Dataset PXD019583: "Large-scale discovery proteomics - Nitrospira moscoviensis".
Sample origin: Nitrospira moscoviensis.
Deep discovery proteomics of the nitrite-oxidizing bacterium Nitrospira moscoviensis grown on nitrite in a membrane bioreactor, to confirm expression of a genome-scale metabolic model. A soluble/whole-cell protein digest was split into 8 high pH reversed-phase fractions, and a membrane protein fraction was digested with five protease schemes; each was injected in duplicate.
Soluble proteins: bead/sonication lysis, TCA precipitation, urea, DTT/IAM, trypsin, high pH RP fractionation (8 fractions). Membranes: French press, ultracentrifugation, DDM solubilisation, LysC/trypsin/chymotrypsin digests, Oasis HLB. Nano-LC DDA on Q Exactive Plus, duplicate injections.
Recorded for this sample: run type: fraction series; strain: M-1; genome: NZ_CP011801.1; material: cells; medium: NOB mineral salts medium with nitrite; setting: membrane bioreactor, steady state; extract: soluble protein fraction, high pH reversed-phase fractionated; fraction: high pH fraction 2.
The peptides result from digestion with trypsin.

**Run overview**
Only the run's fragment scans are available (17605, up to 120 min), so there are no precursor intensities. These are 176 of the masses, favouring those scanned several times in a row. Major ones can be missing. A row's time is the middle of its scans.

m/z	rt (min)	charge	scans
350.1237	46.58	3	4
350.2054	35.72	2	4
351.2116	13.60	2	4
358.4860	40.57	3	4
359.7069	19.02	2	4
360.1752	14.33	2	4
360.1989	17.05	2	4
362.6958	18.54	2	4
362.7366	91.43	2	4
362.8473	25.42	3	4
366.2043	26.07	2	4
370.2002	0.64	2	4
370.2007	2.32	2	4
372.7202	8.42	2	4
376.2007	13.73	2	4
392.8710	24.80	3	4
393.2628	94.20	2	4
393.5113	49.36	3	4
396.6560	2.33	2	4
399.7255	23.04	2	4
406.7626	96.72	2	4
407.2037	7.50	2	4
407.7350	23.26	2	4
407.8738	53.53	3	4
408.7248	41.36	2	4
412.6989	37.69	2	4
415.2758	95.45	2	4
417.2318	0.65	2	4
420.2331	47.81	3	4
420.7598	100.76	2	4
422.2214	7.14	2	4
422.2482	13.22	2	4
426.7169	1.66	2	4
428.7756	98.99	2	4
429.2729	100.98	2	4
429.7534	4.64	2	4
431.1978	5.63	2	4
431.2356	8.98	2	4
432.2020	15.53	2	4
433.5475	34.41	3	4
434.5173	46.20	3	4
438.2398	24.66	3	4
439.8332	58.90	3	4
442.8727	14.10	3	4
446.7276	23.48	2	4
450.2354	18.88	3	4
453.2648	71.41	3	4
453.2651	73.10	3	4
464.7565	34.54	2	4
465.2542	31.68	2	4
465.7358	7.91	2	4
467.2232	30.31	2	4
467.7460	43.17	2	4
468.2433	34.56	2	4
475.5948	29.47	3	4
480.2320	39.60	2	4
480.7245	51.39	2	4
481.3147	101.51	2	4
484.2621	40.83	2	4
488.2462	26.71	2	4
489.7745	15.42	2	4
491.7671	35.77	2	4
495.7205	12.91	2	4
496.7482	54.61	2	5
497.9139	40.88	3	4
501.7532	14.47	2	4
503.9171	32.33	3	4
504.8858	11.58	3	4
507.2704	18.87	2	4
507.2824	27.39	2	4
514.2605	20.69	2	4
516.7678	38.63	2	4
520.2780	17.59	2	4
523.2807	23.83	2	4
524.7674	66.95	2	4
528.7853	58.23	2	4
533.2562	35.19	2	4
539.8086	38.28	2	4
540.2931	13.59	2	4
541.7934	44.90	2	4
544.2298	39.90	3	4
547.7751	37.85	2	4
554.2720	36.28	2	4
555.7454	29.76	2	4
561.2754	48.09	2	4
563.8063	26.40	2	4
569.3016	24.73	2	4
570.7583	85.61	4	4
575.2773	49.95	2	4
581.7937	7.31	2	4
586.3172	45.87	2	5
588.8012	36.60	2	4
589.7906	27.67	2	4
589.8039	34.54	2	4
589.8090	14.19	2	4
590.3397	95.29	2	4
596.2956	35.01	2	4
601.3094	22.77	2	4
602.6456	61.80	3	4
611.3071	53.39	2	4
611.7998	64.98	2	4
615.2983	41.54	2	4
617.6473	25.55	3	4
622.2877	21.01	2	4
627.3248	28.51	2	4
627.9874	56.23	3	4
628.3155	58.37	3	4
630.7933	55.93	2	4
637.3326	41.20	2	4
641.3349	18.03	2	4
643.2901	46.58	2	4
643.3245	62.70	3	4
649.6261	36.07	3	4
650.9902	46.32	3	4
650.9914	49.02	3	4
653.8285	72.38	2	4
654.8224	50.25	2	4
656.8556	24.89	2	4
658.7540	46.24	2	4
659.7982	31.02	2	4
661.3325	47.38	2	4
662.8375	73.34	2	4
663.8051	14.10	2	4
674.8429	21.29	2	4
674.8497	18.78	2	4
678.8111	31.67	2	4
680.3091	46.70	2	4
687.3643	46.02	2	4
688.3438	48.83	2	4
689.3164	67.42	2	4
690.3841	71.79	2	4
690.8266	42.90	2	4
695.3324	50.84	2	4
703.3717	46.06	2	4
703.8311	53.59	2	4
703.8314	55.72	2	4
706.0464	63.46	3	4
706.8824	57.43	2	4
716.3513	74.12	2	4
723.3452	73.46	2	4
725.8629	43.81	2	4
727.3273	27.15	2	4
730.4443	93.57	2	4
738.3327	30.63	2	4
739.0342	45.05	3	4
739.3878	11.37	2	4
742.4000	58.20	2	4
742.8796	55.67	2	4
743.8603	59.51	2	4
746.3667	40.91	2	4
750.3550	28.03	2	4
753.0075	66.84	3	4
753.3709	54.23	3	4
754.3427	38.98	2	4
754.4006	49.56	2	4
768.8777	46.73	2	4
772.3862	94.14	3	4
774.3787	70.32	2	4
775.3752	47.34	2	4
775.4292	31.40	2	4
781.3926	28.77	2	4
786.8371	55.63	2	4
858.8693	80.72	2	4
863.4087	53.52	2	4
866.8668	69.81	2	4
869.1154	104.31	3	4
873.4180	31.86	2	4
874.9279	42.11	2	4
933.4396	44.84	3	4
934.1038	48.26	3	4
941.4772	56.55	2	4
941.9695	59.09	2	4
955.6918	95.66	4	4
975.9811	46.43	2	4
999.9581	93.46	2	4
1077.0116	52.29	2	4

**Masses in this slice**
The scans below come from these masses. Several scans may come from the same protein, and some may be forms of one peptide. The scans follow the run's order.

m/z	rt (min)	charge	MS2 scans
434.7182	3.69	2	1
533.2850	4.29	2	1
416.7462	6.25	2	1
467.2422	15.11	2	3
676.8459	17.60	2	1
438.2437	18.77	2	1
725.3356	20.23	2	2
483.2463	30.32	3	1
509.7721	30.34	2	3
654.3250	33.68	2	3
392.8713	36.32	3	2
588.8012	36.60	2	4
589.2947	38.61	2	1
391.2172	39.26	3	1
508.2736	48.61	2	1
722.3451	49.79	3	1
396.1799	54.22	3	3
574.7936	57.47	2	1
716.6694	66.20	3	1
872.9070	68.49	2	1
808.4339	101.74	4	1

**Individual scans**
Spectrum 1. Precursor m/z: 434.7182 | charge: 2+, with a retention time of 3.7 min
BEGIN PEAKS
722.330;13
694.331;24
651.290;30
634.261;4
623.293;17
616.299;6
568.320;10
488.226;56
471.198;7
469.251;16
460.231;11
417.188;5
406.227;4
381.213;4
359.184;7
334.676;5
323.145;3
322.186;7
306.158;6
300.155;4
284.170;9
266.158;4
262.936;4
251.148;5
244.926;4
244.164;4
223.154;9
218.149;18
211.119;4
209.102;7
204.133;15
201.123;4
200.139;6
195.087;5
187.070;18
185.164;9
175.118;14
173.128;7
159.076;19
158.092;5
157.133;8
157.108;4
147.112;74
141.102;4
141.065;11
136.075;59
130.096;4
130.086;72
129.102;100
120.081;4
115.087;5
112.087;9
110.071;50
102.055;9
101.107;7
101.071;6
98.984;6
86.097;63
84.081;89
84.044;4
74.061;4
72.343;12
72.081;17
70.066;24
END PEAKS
First choice: RAMEYAK
Confidence: 99%
From: Dihydroorotase (pyrC, A0A0K2GFT9)
Peak assignments:
147.112 → y1 +K
218.149 → y2 +A
381.213 → y3 +Y
359.184 → b3 +RAM
488.226 → b4 +E
651.290 → b5 +Y
722.330 → b6 +A
129.102 → y1-H2O
130.086 → y1-NH3
200.139 → y2-H2O
201.123 → y2-NH3
211.119 → b2-NH3
471.198 → b4-NH3
634.261 → b5-NH3
460.231 → a4
623.293 → a5
694.331 → a6
84.044 → E-H2O immonium
84.081 → K-NH3 immonium
101.107 → K immonium
102.055 → E immonium
112.087 → R-NH3 immonium
136.075 → Y immonium

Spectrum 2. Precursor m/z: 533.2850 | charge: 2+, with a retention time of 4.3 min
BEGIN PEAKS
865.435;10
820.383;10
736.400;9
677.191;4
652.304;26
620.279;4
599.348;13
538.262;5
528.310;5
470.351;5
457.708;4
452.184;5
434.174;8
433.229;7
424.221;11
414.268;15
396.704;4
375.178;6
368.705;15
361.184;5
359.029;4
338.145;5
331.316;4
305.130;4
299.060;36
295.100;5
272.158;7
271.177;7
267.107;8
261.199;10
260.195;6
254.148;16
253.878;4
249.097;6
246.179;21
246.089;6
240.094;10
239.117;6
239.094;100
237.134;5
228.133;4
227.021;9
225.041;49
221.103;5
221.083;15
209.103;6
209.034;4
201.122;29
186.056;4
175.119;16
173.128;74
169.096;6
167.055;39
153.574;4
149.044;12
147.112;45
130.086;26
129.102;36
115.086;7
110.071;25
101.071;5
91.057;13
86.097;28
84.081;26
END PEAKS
First choice: TVEHANPAVK
Confidence: 99%
From: Putative Cytochrome c biogenesis protein, ResB-like (NITMOv2_0705, A0A0K2G842)
Peak assignments:
147.112 → y1 +K
246.179 → y2 +V
414.268 → y4 +PA
528.310 → y5 +N
599.348 → y6 +A
736.400 → y7 +H
368.705 → y7++
865.435 → y8 +E
433.229 → y8++
201.122 → b2 +TV
538.262 → b5 +EHA
652.304 → b6 +N
375.178 → b7++ +P
820.383 → b8 +A
129.102 → y1-H2O
130.086 → y1-NH3
424.221 → y8-H2O++
173.128 → a2
338.145 → internal-EHA
452.184 → internal-EHAN
84.081 → K-NH3 immonium
110.071 → H immonium

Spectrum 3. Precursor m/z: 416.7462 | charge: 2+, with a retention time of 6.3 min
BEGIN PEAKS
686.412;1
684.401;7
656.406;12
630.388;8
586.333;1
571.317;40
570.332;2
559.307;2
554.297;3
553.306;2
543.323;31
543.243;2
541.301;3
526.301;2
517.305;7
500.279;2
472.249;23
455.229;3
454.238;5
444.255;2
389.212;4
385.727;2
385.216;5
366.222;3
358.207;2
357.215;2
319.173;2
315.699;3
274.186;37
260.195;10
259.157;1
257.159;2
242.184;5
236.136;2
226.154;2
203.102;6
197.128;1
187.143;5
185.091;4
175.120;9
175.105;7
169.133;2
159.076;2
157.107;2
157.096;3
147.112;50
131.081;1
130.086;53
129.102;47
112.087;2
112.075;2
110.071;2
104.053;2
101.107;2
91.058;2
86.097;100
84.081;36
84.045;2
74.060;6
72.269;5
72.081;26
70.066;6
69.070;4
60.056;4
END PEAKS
First choice: TTLKDVR
Confidence: 99%
From: DUF5666 domain-containing protein (NITMOv2_4586, A0A0K2GJD1)
Peak assignments:
175.120 → y1 +R
274.186 → y2 +V
389.212 → y3 +D
517.305 → y4 +K
259.157 → y4++
630.388 → y5 +L
315.699 → y5++
366.222 → y6++ +T
203.102 → b2 +TT
559.307 → b5 +LKD
157.107 → y1-H2O
257.159 → y2-NH3
500.279 → y4-NH3
357.215 → y6-H2O++
185.091 → b2-H2O
541.301 → b5-H2O
74.060 → a1
175.105 → a2
72.081 → V immonium
84.081 → K-NH3 immonium
86.097 → L/I immonium
101.107 → K immonium
112.087 → R-NH3 immonium
Probably co-isolated: RVESVIK, 2+, precursor 415.76. Ions: y1 147.112, y2 260.195, b3 385.216, b4 472.249, b5 571.317, b6 684.401

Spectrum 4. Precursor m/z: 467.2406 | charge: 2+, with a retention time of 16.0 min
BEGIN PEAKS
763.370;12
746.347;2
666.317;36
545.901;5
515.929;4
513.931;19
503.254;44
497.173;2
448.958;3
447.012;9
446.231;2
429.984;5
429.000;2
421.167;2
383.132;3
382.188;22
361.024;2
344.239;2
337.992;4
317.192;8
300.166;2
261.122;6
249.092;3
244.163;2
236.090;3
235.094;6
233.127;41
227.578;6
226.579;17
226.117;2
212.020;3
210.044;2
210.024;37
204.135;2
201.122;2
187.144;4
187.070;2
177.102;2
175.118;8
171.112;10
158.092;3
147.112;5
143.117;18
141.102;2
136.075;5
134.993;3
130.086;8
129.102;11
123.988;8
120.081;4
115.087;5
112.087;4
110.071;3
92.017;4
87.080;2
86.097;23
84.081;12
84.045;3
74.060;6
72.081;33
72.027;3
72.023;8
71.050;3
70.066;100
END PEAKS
First choice: VAPYGEAAR
Confidence: 99%
From: histidine kinase (NITMOv2_2680, A0A0K2GEP9)
Peak assignments:
175.118 → y1 +R
317.192 → y3 +AA
446.231 → y4 +E
503.254 → y5 +G
666.317 → y6 +Y
763.370 → y7 +P
382.188 → y7++
171.112 → b2 +VA
158.092 → y1-NH3
300.166 → y3-NH3
746.347 → y7-NH3
143.117 → a2
187.070 → internal-GE
233.127 → internal-PY-CO
261.122 → internal-PY
421.167 → internal-YGEA
70.066 → P immonium
72.081 → V immonium
84.045 → E-H2O immonium
112.087 → R-NH3 immonium
136.075 → Y immonium

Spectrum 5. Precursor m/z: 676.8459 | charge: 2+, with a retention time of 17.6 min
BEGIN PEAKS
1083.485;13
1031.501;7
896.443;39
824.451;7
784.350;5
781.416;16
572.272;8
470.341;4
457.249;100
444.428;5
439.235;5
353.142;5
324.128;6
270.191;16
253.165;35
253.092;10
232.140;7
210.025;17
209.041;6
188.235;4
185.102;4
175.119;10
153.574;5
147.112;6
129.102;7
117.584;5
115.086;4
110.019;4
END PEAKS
First choice: IRPTTPDDPQGR
Confidence: 99%
From: Uncharacterized protein (NITMOv2_0005, A0A0K2G6I1)
Peak assignments:
175.119 → y1 +R
232.140 → y2 +G
457.249 → y4 +PQ
572.272 → y5 +D
784.350 → y7 +PD
1083.485 → y10 +PTT
270.191 → b2 +IR
781.416 → b7
896.443 → b8 +D
439.235 → y4-H2O
253.165 → b2-NH3

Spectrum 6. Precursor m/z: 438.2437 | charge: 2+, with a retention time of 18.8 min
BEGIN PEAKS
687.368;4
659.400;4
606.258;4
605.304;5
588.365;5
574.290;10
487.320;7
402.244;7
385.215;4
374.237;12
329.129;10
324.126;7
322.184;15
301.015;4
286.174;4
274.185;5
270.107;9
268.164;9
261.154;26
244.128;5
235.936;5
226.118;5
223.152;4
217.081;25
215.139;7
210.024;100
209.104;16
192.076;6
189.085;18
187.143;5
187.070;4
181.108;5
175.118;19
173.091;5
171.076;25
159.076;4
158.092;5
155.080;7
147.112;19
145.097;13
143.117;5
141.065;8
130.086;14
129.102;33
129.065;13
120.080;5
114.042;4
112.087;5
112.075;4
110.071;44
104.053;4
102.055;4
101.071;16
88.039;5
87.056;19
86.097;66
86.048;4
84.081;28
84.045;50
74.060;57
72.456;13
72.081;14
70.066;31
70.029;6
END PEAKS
First choice: TDATILNK
Confidence: 99%
From: DUF3592 domain-containing protein (NITMOv2_1064, A0A0K2G981)
Peak assignments:
147.112 → y1 +K
261.154 → y2 +N
374.237 → y3 +L
487.320 → y4 +I
588.365 → y5 +T
659.400 → y6 +A
217.081 → b2 +TD
129.102 → y1-H2O
130.086 → y1-NH3
244.128 → y2-NH3
286.174 → y5-NH3++
270.107 → b3-H2O
74.060 → a1
189.085 → a2
84.081 → K-NH3 immonium
86.097 → L/I immonium
87.056 → N immonium
88.039 → D immonium

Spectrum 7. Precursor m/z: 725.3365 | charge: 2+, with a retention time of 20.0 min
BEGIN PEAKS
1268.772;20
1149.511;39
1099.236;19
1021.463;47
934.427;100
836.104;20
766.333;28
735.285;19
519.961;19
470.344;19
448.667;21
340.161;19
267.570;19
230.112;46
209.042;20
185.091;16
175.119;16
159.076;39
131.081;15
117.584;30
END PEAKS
First choice: SAAAGASPAGENYQR
Confidence: 99%
From: Uncharacterized protein (NITMOv2_0736, A0A0K2G984)
Peak assignments:
175.119 → y1 +R
766.333 → y6
934.427 → y8 +PA
1021.463 → y9 +S
1149.511 → y11 +GA
159.076 → b2 +SA
230.112 → b3 +A
340.161 → b5-H2O
131.081 → a2
185.091 → internal-SP

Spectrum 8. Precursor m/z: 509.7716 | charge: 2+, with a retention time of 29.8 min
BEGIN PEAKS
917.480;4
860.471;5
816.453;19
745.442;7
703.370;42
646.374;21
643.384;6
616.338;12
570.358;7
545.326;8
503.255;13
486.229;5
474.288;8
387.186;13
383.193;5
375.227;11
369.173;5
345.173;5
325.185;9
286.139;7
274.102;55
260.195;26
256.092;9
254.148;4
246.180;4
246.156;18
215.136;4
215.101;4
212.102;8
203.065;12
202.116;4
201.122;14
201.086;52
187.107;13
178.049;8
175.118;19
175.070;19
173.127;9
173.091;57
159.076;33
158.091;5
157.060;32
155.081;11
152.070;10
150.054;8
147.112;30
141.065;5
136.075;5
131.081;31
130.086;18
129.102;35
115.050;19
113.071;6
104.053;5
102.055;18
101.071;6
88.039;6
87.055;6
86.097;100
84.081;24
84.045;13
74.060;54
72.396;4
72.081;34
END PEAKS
First choice: TGDVTAVDLK
Confidence: 99%
From: Thioredoxin reductase (trxB, A0A0K2G8Z8)
Peak assignments:
147.112 → y1 +K
260.195 → y2 +L
474.288 → y4 +VD
545.326 → y5 +A
646.374 → y6 +T
745.442 → y7 +V
860.471 → y8 +D
917.480 → y9 +G
159.076 → b2 +TG
274.102 → b3 +D
129.102 → y1-H2O
130.086 → y1-NH3
141.065 → b2-H2O
256.092 → b3-H2O
74.060 → a1
131.081 → a2
155.081 → internal-TA-H2O
173.091 → internal-TA
173.127 → internal-VT-CO
187.107 → internal-DV-CO
201.122 → internal-VT
215.101 → internal-DV
286.139 → internal-AVD
387.186 → internal-DVTA
72.081 → V immonium
84.081 → K-NH3 immonium
86.097 → L/I immonium
88.039 → D immonium

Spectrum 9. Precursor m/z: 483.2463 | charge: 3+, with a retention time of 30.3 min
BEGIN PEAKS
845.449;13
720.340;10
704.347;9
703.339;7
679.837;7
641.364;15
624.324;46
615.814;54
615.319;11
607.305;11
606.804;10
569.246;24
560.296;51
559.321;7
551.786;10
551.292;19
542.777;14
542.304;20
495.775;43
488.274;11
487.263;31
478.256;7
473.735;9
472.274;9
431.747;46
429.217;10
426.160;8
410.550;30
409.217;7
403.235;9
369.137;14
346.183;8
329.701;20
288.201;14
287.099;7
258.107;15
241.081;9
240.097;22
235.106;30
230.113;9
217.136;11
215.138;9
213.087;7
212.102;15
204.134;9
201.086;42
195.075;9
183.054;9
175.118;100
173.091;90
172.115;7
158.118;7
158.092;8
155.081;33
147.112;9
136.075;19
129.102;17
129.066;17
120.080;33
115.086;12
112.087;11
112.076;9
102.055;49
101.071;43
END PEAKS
First choice: AEQEQGFVIRDR
Confidence: 99%
From: DUF1844 domain-containing protein (NITMOv2_1111, A0A0K2GAC3)
Peak assignments:
175.118 → y1 +R
329.701 → y5++
403.235 → y6++ +F
431.747 → y7++ +G
495.775 → y8++ +Q
560.296 → y9++ +E
624.324 → y10++ +Q
201.086 → b2 +AE
158.092 → y1-NH3
429.217 → y3-NH3
542.304 → y4-NH3
641.364 → y5-NH3
487.263 → y8-NH3++
551.292 → y9-H2O++
551.786 → y9-NH3++
615.319 → y10-H2O++
615.814 → y10-NH3++
679.837 → y11-H2O++
173.091 → a2
230.113 → internal-EQ-CO
240.097 → internal-EQ-H2O
258.107 → internal-EQ
101.071 → Q immonium
102.055 → E immonium
112.087 → R-NH3 immonium
120.080 → F immonium

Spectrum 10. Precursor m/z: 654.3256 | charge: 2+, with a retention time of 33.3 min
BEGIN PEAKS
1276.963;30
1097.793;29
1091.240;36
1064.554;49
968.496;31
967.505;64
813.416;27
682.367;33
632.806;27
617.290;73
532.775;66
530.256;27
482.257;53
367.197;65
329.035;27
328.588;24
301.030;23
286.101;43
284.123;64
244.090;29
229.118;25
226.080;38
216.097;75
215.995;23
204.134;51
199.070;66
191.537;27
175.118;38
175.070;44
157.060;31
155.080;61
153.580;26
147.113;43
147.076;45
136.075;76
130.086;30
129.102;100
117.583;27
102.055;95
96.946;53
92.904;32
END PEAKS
First choice: NEPGEVTVYATK
Confidence: 90%
From: Putative Cytochrome c biogenesis protein, ResB-like (NITMOv2_0705, A0A0K2G842)
Peak assignments:
147.113 → y1 +K
482.257 → y4 +YAT
682.367 → y6 +TV
967.505 → y9 +GEV
1064.554 → y10 +P
532.775 → y10++
244.090 → b2 +NE
129.102 → y1-H2O
130.086 → y1-NH3
226.080 → b2-H2O
216.097 → a2
284.123 → internal-EPG
102.055 → E immonium
136.075 → Y immonium

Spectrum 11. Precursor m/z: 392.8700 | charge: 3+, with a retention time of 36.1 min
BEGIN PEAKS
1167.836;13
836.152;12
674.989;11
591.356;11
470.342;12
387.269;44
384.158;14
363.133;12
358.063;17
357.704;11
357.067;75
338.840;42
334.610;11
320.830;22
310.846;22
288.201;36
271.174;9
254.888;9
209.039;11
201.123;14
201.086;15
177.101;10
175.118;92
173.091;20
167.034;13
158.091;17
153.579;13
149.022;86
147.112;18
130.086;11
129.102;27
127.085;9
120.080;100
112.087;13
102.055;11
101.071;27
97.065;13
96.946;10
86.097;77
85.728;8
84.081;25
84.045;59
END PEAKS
First choice: AEQEQGFVIR
Confidence: 99%
From: DUF1844 domain-containing protein (NITMOv2_1111, A0A0K2GAC3)
Peak assignments:
175.118 → y1 +R
288.201 → y2 +I
387.269 → y3 +V
591.356 → y5 +GF
201.086 → b2 +AE
158.091 → y1-NH3
271.174 → y2-NH3
173.091 → a2
84.045 → E-H2O immonium
86.097 → L/I immonium
101.071 → Q immonium
102.055 → E immonium
112.087 → R-NH3 immonium
120.080 → F immonium

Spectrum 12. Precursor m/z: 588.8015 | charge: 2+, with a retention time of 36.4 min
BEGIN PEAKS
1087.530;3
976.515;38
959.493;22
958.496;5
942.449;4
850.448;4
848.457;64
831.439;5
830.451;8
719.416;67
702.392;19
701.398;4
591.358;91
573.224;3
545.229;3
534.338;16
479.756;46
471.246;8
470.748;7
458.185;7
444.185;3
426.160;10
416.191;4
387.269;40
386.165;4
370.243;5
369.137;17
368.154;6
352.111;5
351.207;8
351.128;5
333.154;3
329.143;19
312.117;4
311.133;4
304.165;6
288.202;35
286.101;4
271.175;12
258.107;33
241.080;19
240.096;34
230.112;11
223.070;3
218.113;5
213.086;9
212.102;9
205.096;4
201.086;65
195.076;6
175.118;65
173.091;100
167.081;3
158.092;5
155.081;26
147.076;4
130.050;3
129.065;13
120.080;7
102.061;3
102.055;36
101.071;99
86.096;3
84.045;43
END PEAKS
Same neutral mass as scan 11, at another charge and at about the same time. The peaks in common include scan 11's b2, y1, y2, y3 and y5.
First choice: AEQEQGFVIR
Confidence: 99%
From: DUF1844 domain-containing protein (NITMOv2_1111, A0A0K2GAC3)
Peak assignments:
175.118 → y1 +R
288.202 → y2 +I
387.269 → y3 +V
534.338 → y4 +F
591.358 → y5 +G
719.416 → y6 +Q
848.457 → y7 +E
976.515 → y8 +Q
201.086 → b2 +AE
329.143 → b3 +Q
458.185 → b4 +E
158.092 → y1-NH3
271.175 → y2-NH3
370.243 → y3-NH3
702.392 → y6-NH3
830.451 → y7-H2O
831.439 → y7-NH3
959.493 → y8-NH3
479.756 → y8-H2O++
311.133 → b3-H2O
312.117 → b3-NH3
173.091 → a2
205.096 → internal-GF
230.112 → internal-EQ-CO
240.096 → internal-EQ-H2O
258.107 → internal-EQ
304.165 → internal-GFV
333.154 → internal-QGF
368.154 → internal-QEQ-H2O
386.165 → internal-QEQ
84.045 → E-H2O immonium
86.096 → L/I immonium
101.071 → Q immonium
102.055 → E immonium
120.080 → F immonium

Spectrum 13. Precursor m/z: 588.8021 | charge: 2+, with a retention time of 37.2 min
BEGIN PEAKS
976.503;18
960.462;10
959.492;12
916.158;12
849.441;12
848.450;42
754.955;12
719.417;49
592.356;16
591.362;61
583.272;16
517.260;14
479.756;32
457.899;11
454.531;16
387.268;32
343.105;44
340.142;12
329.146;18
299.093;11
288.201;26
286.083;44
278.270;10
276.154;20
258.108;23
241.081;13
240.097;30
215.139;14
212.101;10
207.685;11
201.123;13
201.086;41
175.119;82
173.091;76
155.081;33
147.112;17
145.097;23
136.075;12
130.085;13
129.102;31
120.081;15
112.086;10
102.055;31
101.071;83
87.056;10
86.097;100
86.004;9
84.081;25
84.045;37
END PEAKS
The same precursor as scan 12. The peaks in common include scan 12's b3, y1, y2, y3, y5, y6, y7 and y8.
First choice: AEQEQGFVIR
Confidence: 99%
From: DUF1844 domain-containing protein (NITMOv2_1111, A0A0K2GAC3)
Peak assignments:
175.119 → y1 +R
288.201 → y2 +I
387.268 → y3 +V
591.362 → y5 +GF
719.417 → y6 +Q
848.450 → y7 +E
976.503 → y8 +Q
201.086 → b2 +AE
329.146 → b3 +Q
959.492 → y8-NH3
479.756 → y8-H2O++
173.091 → a2
240.097 → internal-EQ-H2O
258.108 → internal-EQ
84.045 → E-H2O immonium
86.097 → L/I immonium
101.071 → Q immonium
102.055 → E immonium
112.086 → R-NH3 immonium
120.081 → F immonium

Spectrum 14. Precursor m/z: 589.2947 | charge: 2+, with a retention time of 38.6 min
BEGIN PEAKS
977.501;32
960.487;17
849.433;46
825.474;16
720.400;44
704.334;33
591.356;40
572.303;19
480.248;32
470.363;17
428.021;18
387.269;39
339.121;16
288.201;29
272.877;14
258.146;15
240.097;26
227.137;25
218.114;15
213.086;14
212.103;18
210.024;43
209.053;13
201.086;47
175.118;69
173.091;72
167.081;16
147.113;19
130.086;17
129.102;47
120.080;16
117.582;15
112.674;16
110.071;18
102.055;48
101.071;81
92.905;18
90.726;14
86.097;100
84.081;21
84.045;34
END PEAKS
Against scan 13, this peptide measures about 0.99 Da heavier. The peaks in common include scan 13's b2, y1, y2, y3 and y5. Shifted by that mass: scan 13's y6 to 720.400, y8 to 977.501.
First choice: AEQEQ[+0.9840]GFVIR
Confidence: 99%
From: DUF1844 domain-containing protein (NITMOv2_1111, A0A0K2GAC3)
Peak assignments:
175.118 → y1 +R
288.201 → y2 +I
387.269 → y3 +V
591.356 → y5 +GF
720.400 → y6 +Q[+0.9840]
977.501 → y8 +QE
201.086 → b2 +AE
480.248 → y8-H2O++
173.091 → a2
84.045 → E-H2O immonium
86.097 → L/I immonium
101.071 → Q immonium
102.055 → E immonium
120.080 → F immonium

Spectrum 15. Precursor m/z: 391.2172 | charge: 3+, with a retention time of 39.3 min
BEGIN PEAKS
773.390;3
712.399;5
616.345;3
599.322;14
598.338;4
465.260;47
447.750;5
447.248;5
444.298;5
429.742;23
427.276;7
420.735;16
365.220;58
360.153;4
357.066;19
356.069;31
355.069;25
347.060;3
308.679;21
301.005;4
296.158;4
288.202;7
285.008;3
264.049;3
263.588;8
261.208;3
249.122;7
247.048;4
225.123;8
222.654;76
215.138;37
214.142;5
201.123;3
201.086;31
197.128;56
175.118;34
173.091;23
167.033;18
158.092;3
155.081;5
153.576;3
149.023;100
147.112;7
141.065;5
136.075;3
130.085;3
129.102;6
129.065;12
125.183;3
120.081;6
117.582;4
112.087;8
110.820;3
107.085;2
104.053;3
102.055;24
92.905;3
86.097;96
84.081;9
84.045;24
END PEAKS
First choice: ELAEIGDLRR
Confidence: 99%
From: Dihydroorotase (pyrC, A0A0K2GFT9)
Peak assignments:
175.118 → y1 +R
444.298 → y3 +LR
222.654 → y3++
616.345 → y5 +GD
308.679 → y5++
365.220 → y6++ +I
429.742 → y7++ +E
465.260 → y8++ +A
158.092 → y1-NH3
427.276 → y3-NH3
214.142 → y3-NH3++
598.338 → y5-H2O
599.322 → y5-NH3
420.735 → y7-H2O++
225.123 → b2-H2O
296.158 → b3-H2O
102.055 → a1
215.138 → a2
173.091 → internal-AE-CO
201.086 → internal-AE
84.045 → E-H2O immonium
86.097 → L/I immonium
112.087 → R-NH3 immonium

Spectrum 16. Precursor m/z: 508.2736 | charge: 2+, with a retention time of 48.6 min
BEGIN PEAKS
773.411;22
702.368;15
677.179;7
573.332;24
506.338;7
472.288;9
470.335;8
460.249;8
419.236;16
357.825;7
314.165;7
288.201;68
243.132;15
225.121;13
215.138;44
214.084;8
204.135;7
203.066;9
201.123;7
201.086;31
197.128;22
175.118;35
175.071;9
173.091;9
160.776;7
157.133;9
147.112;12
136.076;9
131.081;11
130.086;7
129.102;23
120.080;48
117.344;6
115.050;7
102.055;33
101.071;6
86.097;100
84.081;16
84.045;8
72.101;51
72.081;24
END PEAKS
Relative to scan 15, this peptide measures about 156.10 Da lighter. The peaks in common include that scan's y1. Moved by the same mass: that scan's y3 to 288.201 (y2 here), y5 to 460.249 (y4 here).
First choice: ELAEIGDLR
Confidence: 99%
From: Dihydroorotase (pyrC, A0A0K2GFT9)
Peak assignments:
175.118 → y1 +R
288.201 → y2 +L
460.249 → y4 +GD
573.332 → y5 +I
702.368 → y6 +E
773.411 → y7 +A
243.132 → b2 +EL
314.165 → b3 +A
225.121 → b2-H2O
102.055 → a1
215.138 → a2
173.091 → internal-AE-CO
201.086 → internal-AE
84.045 → E-H2O immonium
86.097 → L/I immonium

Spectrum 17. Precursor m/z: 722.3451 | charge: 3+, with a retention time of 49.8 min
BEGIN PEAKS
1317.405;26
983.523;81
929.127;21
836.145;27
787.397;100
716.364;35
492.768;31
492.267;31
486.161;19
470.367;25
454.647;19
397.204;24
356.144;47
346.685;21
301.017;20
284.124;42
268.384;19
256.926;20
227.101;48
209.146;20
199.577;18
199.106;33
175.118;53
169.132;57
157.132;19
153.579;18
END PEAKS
First choice: MNGQPDALPEEPVAQQTSPR
Confidence: 60%
From: Putative Cytochrome c biogenesis protein, ResB-like (NITMOv2_0705, A0A0K2G842), if the peptide is right
Peak assignments:
175.118 → y1 +R
716.364 → y6
787.397 → y7 +A
983.523 → y9 +PV
492.267 → y9++
284.124 → internal-PDA
356.144 → internal-PEE
397.204 → internal-PDAL
492.768 → y9++ M+1

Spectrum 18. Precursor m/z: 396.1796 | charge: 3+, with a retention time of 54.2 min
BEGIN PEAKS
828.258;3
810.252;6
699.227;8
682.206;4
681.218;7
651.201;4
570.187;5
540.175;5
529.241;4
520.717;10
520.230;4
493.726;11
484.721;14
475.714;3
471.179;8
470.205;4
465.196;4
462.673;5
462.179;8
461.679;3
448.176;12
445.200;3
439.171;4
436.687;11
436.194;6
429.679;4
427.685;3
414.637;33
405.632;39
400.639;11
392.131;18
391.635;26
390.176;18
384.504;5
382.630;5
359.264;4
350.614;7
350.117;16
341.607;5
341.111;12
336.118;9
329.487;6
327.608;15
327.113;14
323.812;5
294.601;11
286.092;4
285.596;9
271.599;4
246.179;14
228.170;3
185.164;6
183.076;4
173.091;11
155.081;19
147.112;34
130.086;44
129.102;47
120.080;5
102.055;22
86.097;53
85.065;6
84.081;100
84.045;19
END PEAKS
First choice: EAPSFEEIVK, carrying a calcium ion in place of two protons (+37.947 Da) at an undetermined site
Confidence: 90%
From: Putative dihem cytochrome c (NITMOv2_3642, A0A0K2GGR8)
Peak assignments:
147.112 → y1 +K
246.179 → y2 +V
359.264 → y3 +I
445.200 → y7++
493.726 → y8++ +P
329.487 → y8+++
529.241 → y9++ +A
699.227 → b6
129.102 → y1-H2O
130.086 → y1-NH3
228.170 → y2-H2O
436.194 → y7-H2O++
436.687 → y7-NH3++
484.721 → y8-H2O++
183.076 → b2-H2O
681.218 → b6-H2O
810.252 → b7-H2O
102.055 → a1
173.091 → a2
390.176 → p-H2O+++
84.045 → E-H2O immonium
84.081 → K-NH3 immonium
86.097 → L/I immonium
120.080 → F immonium

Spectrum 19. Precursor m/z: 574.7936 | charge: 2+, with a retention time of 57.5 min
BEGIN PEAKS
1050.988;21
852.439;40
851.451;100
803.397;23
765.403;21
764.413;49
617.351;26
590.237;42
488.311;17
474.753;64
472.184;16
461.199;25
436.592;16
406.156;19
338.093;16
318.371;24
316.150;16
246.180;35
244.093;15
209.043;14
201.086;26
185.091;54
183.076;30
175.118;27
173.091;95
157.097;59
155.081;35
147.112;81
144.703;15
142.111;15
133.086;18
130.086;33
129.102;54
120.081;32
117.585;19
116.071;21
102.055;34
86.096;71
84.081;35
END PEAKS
Relative to scan 18, the neutral mass is about 37.94 Da lighter. Shared peaks include scan 18's y1 and y2. Moved by the same mass, divided by the ion's charge: that scan's y8++ to 474.753.
First choice: EAPSFEEIVK
Confidence: 99%
From: Putative dihem cytochrome c (NITMOv2_3642, A0A0K2GGR8)
Peak assignments:
147.112 → y1 +K
246.180 → y2 +V
488.311 → y4 +EI
617.351 → y5 +E
764.413 → y6 +F
851.451 → y7 +S
474.753 → y8++ +P
201.086 → b2 +EA
129.102 → y1-H2O
130.086 → y1-NH3
183.076 → b2-H2O
102.055 → a1
173.091 → a2
157.097 → internal-PS-CO
185.091 → internal-PS
406.156 → internal-FEE
461.199 → internal-PSFE
84.081 → K-NH3 immonium
86.096 → L/I immonium
120.081 → F immonium

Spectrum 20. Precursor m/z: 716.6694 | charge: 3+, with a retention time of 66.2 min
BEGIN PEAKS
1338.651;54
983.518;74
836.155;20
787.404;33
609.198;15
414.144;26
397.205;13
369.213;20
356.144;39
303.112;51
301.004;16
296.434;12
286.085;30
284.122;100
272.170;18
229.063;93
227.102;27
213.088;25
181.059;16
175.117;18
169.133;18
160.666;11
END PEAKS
First choice: MN[-17.0265]GQPDALPEEPVAQQTSPR
Confidence: 35%
From: Putative Cytochrome c biogenesis protein, ResB-like (NITMOv2_0705, A0A0K2G842), if the peptide is right
Peak assignments:
175.117 → y1 +R
272.170 → y2 +P
787.404 → y7
983.518 → y9 +PV
1338.651 → y12 +PEE
229.063 → b2 +MN[-17.0265]
286.085 → b3 +G
414.144 → b4 +Q
609.198 → b6-NH3
213.088 → internal-PD
227.102 → internal-PE
284.122 → internal-PDA
356.144 → internal-PEE
397.205 → internal-PDAL

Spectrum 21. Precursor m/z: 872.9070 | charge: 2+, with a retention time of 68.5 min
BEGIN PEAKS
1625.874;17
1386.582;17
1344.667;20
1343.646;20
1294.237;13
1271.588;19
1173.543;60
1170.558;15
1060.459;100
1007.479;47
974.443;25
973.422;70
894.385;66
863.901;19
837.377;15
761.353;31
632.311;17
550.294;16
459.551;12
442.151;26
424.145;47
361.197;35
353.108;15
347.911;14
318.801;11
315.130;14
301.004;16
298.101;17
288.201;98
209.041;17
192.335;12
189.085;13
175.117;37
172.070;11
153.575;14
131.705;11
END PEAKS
First choice: QGESGLLSPDEAAEWR
Confidence: 99%
From: DUF3592 domain-containing protein (NITMOv2_1064, A0A0K2G981)
Peak assignments:
175.117 → y1 +R
361.197 → y2 +W
632.311 → y5 +AAE
761.353 → y6 +E
973.422 → y8 +PD
1060.459 → y9 +S
1173.543 → y10 +L
1343.646 → y12 +GL
315.130 → b3 +QGE
298.101 → b3-NH3
442.151 → b5-NH3
863.901 → p-H2O++

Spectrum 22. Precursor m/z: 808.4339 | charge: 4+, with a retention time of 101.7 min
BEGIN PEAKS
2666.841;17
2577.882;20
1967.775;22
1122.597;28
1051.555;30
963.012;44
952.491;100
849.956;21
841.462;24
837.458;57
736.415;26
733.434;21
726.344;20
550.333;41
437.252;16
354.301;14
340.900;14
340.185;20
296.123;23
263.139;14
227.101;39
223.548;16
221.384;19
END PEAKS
First choice: ESPMPAIHKPPISLSLPELAAVDTWLYVR
Confidence: 90%
From: Putative dihem cytochrome c (NITMOv2_3642, A0A0K2GGR8)
Peak assignments:
437.252 → y3 +YVR
550.333 → y4 +L
736.415 → y5 +W
837.458 → y6 +T
952.491 → y7 +D
1051.555 → y8 +V
1122.597 → y9 +A
726.344 → b7
849.956 → b16++
963.012 → b18++ +PE
296.123 → b3-H2O
841.462 → b16-NH3++
227.101 → internal-PE
263.139 → internal-YV
340.185 → internal-LPE

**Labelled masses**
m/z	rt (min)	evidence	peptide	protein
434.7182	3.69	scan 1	RAMEYAK	pyrC
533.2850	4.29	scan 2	TVEHANPAVK	Putative Cytochrome c biogenesis protein, ResB-like (A0A0K2G842)
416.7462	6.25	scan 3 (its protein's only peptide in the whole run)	TTLKDVR	DUF5666 domain-containing protein (A0A0K2GJD1) (rests on one peptide)
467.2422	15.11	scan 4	VAPYGEAAR	histidine kinase (A0A0K2GEP9)
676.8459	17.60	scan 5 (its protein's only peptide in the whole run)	IRPTTPDDPQGR	Uncharacterized protein (A0A0K2G6I1) (rests on one peptide)
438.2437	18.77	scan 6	TDATILNK	DUF3592 domain-containing protein (A0A0K2G981)
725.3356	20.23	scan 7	SAAAGASPAGENYQR	Uncharacterized protein (A0A0K2G984)
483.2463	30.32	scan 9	AEQEQGFVIRDR	DUF1844 domain-containing protein (A0A0K2GAC3)
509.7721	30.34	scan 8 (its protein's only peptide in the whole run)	TGDVTAVDLK	trxB (rests on one peptide)
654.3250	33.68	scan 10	NEPGEVTVYATK	Putative Cytochrome c biogenesis protein, ResB-like (A0A0K2G842)
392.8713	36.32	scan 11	AEQEQGFVIR	DUF1844 domain-containing protein (A0A0K2GAC3)
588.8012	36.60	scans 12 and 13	AEQEQGFVIR	DUF1844 domain-containing protein (A0A0K2GAC3)
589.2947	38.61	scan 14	AEQEQ[+0.9840]GFVIR	DUF1844 domain-containing protein (A0A0K2GAC3)
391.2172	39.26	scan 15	ELAEIGDLRR	pyrC
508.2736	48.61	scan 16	ELAEIGDLR	pyrC
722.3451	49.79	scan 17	MNGQPDALPEEPVAQQTSPR (uncertain)	Putative Cytochrome c biogenesis protein, ResB-like (A0A0K2G842), if the peptide is right
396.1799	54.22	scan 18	EAPSFEEIVK with a calcium ion in place of two protons (+37.947 Da); the site is not settled	Putative dihem cytochrome c (A0A0K2GGR8)
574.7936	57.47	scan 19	EAPSFEEIVK	Putative dihem cytochrome c (A0A0K2GGR8)
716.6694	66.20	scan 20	MN[-17.0265]GQPDALPEEPVAQQTSPR (only a guess)	Putative Cytochrome c biogenesis protein, ResB-like (A0A0K2G842), if the peptide is right
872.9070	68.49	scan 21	QGESGLLSPDEAAEWR	DUF3592 domain-containing protein (A0A0K2G981)
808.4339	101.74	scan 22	ESPMPAIHKPPISLSLPELAAVDTWLYVR	Putative dihem cytochrome c (A0A0K2GGR8)

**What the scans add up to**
- Scans 1, 15 and 16: 3 peptides of Dihydroorotase (pyrC, A0A0K2GFT9). These scans cover residues 134-143 and 164-170 of its 428 residues.
- Scans 2 and 10: 2 peptides of Putative Cytochrome c biogenesis protein, ResB-like (NITMOv2_0705, A0A0K2G842). These scans cover residues 167-178 and 348-357 of its 478 residues. Scans 17 and 20 may belong here too.
- Scans 6 and 21: 2 peptides of DUF3592 domain-containing protein (NITMOv2_1064, A0A0K2G981). These scans cover residues 50-57 and 202-217 of its 242 residues.
- Scans 9, 11, 12, 13 and 14: 2 peptides of DUF1844 domain-containing protein (NITMOv2_1111, A0A0K2GAC3). These scans cover residues 2-13 of its 131 residues.
- Scans 18, 19 and 22: 2 peptides of Putative dihem cytochrome c (NITMOv2_3642, A0A0K2GGR8). These scans cover residues 254-282 and 286-295 of its 437 residues.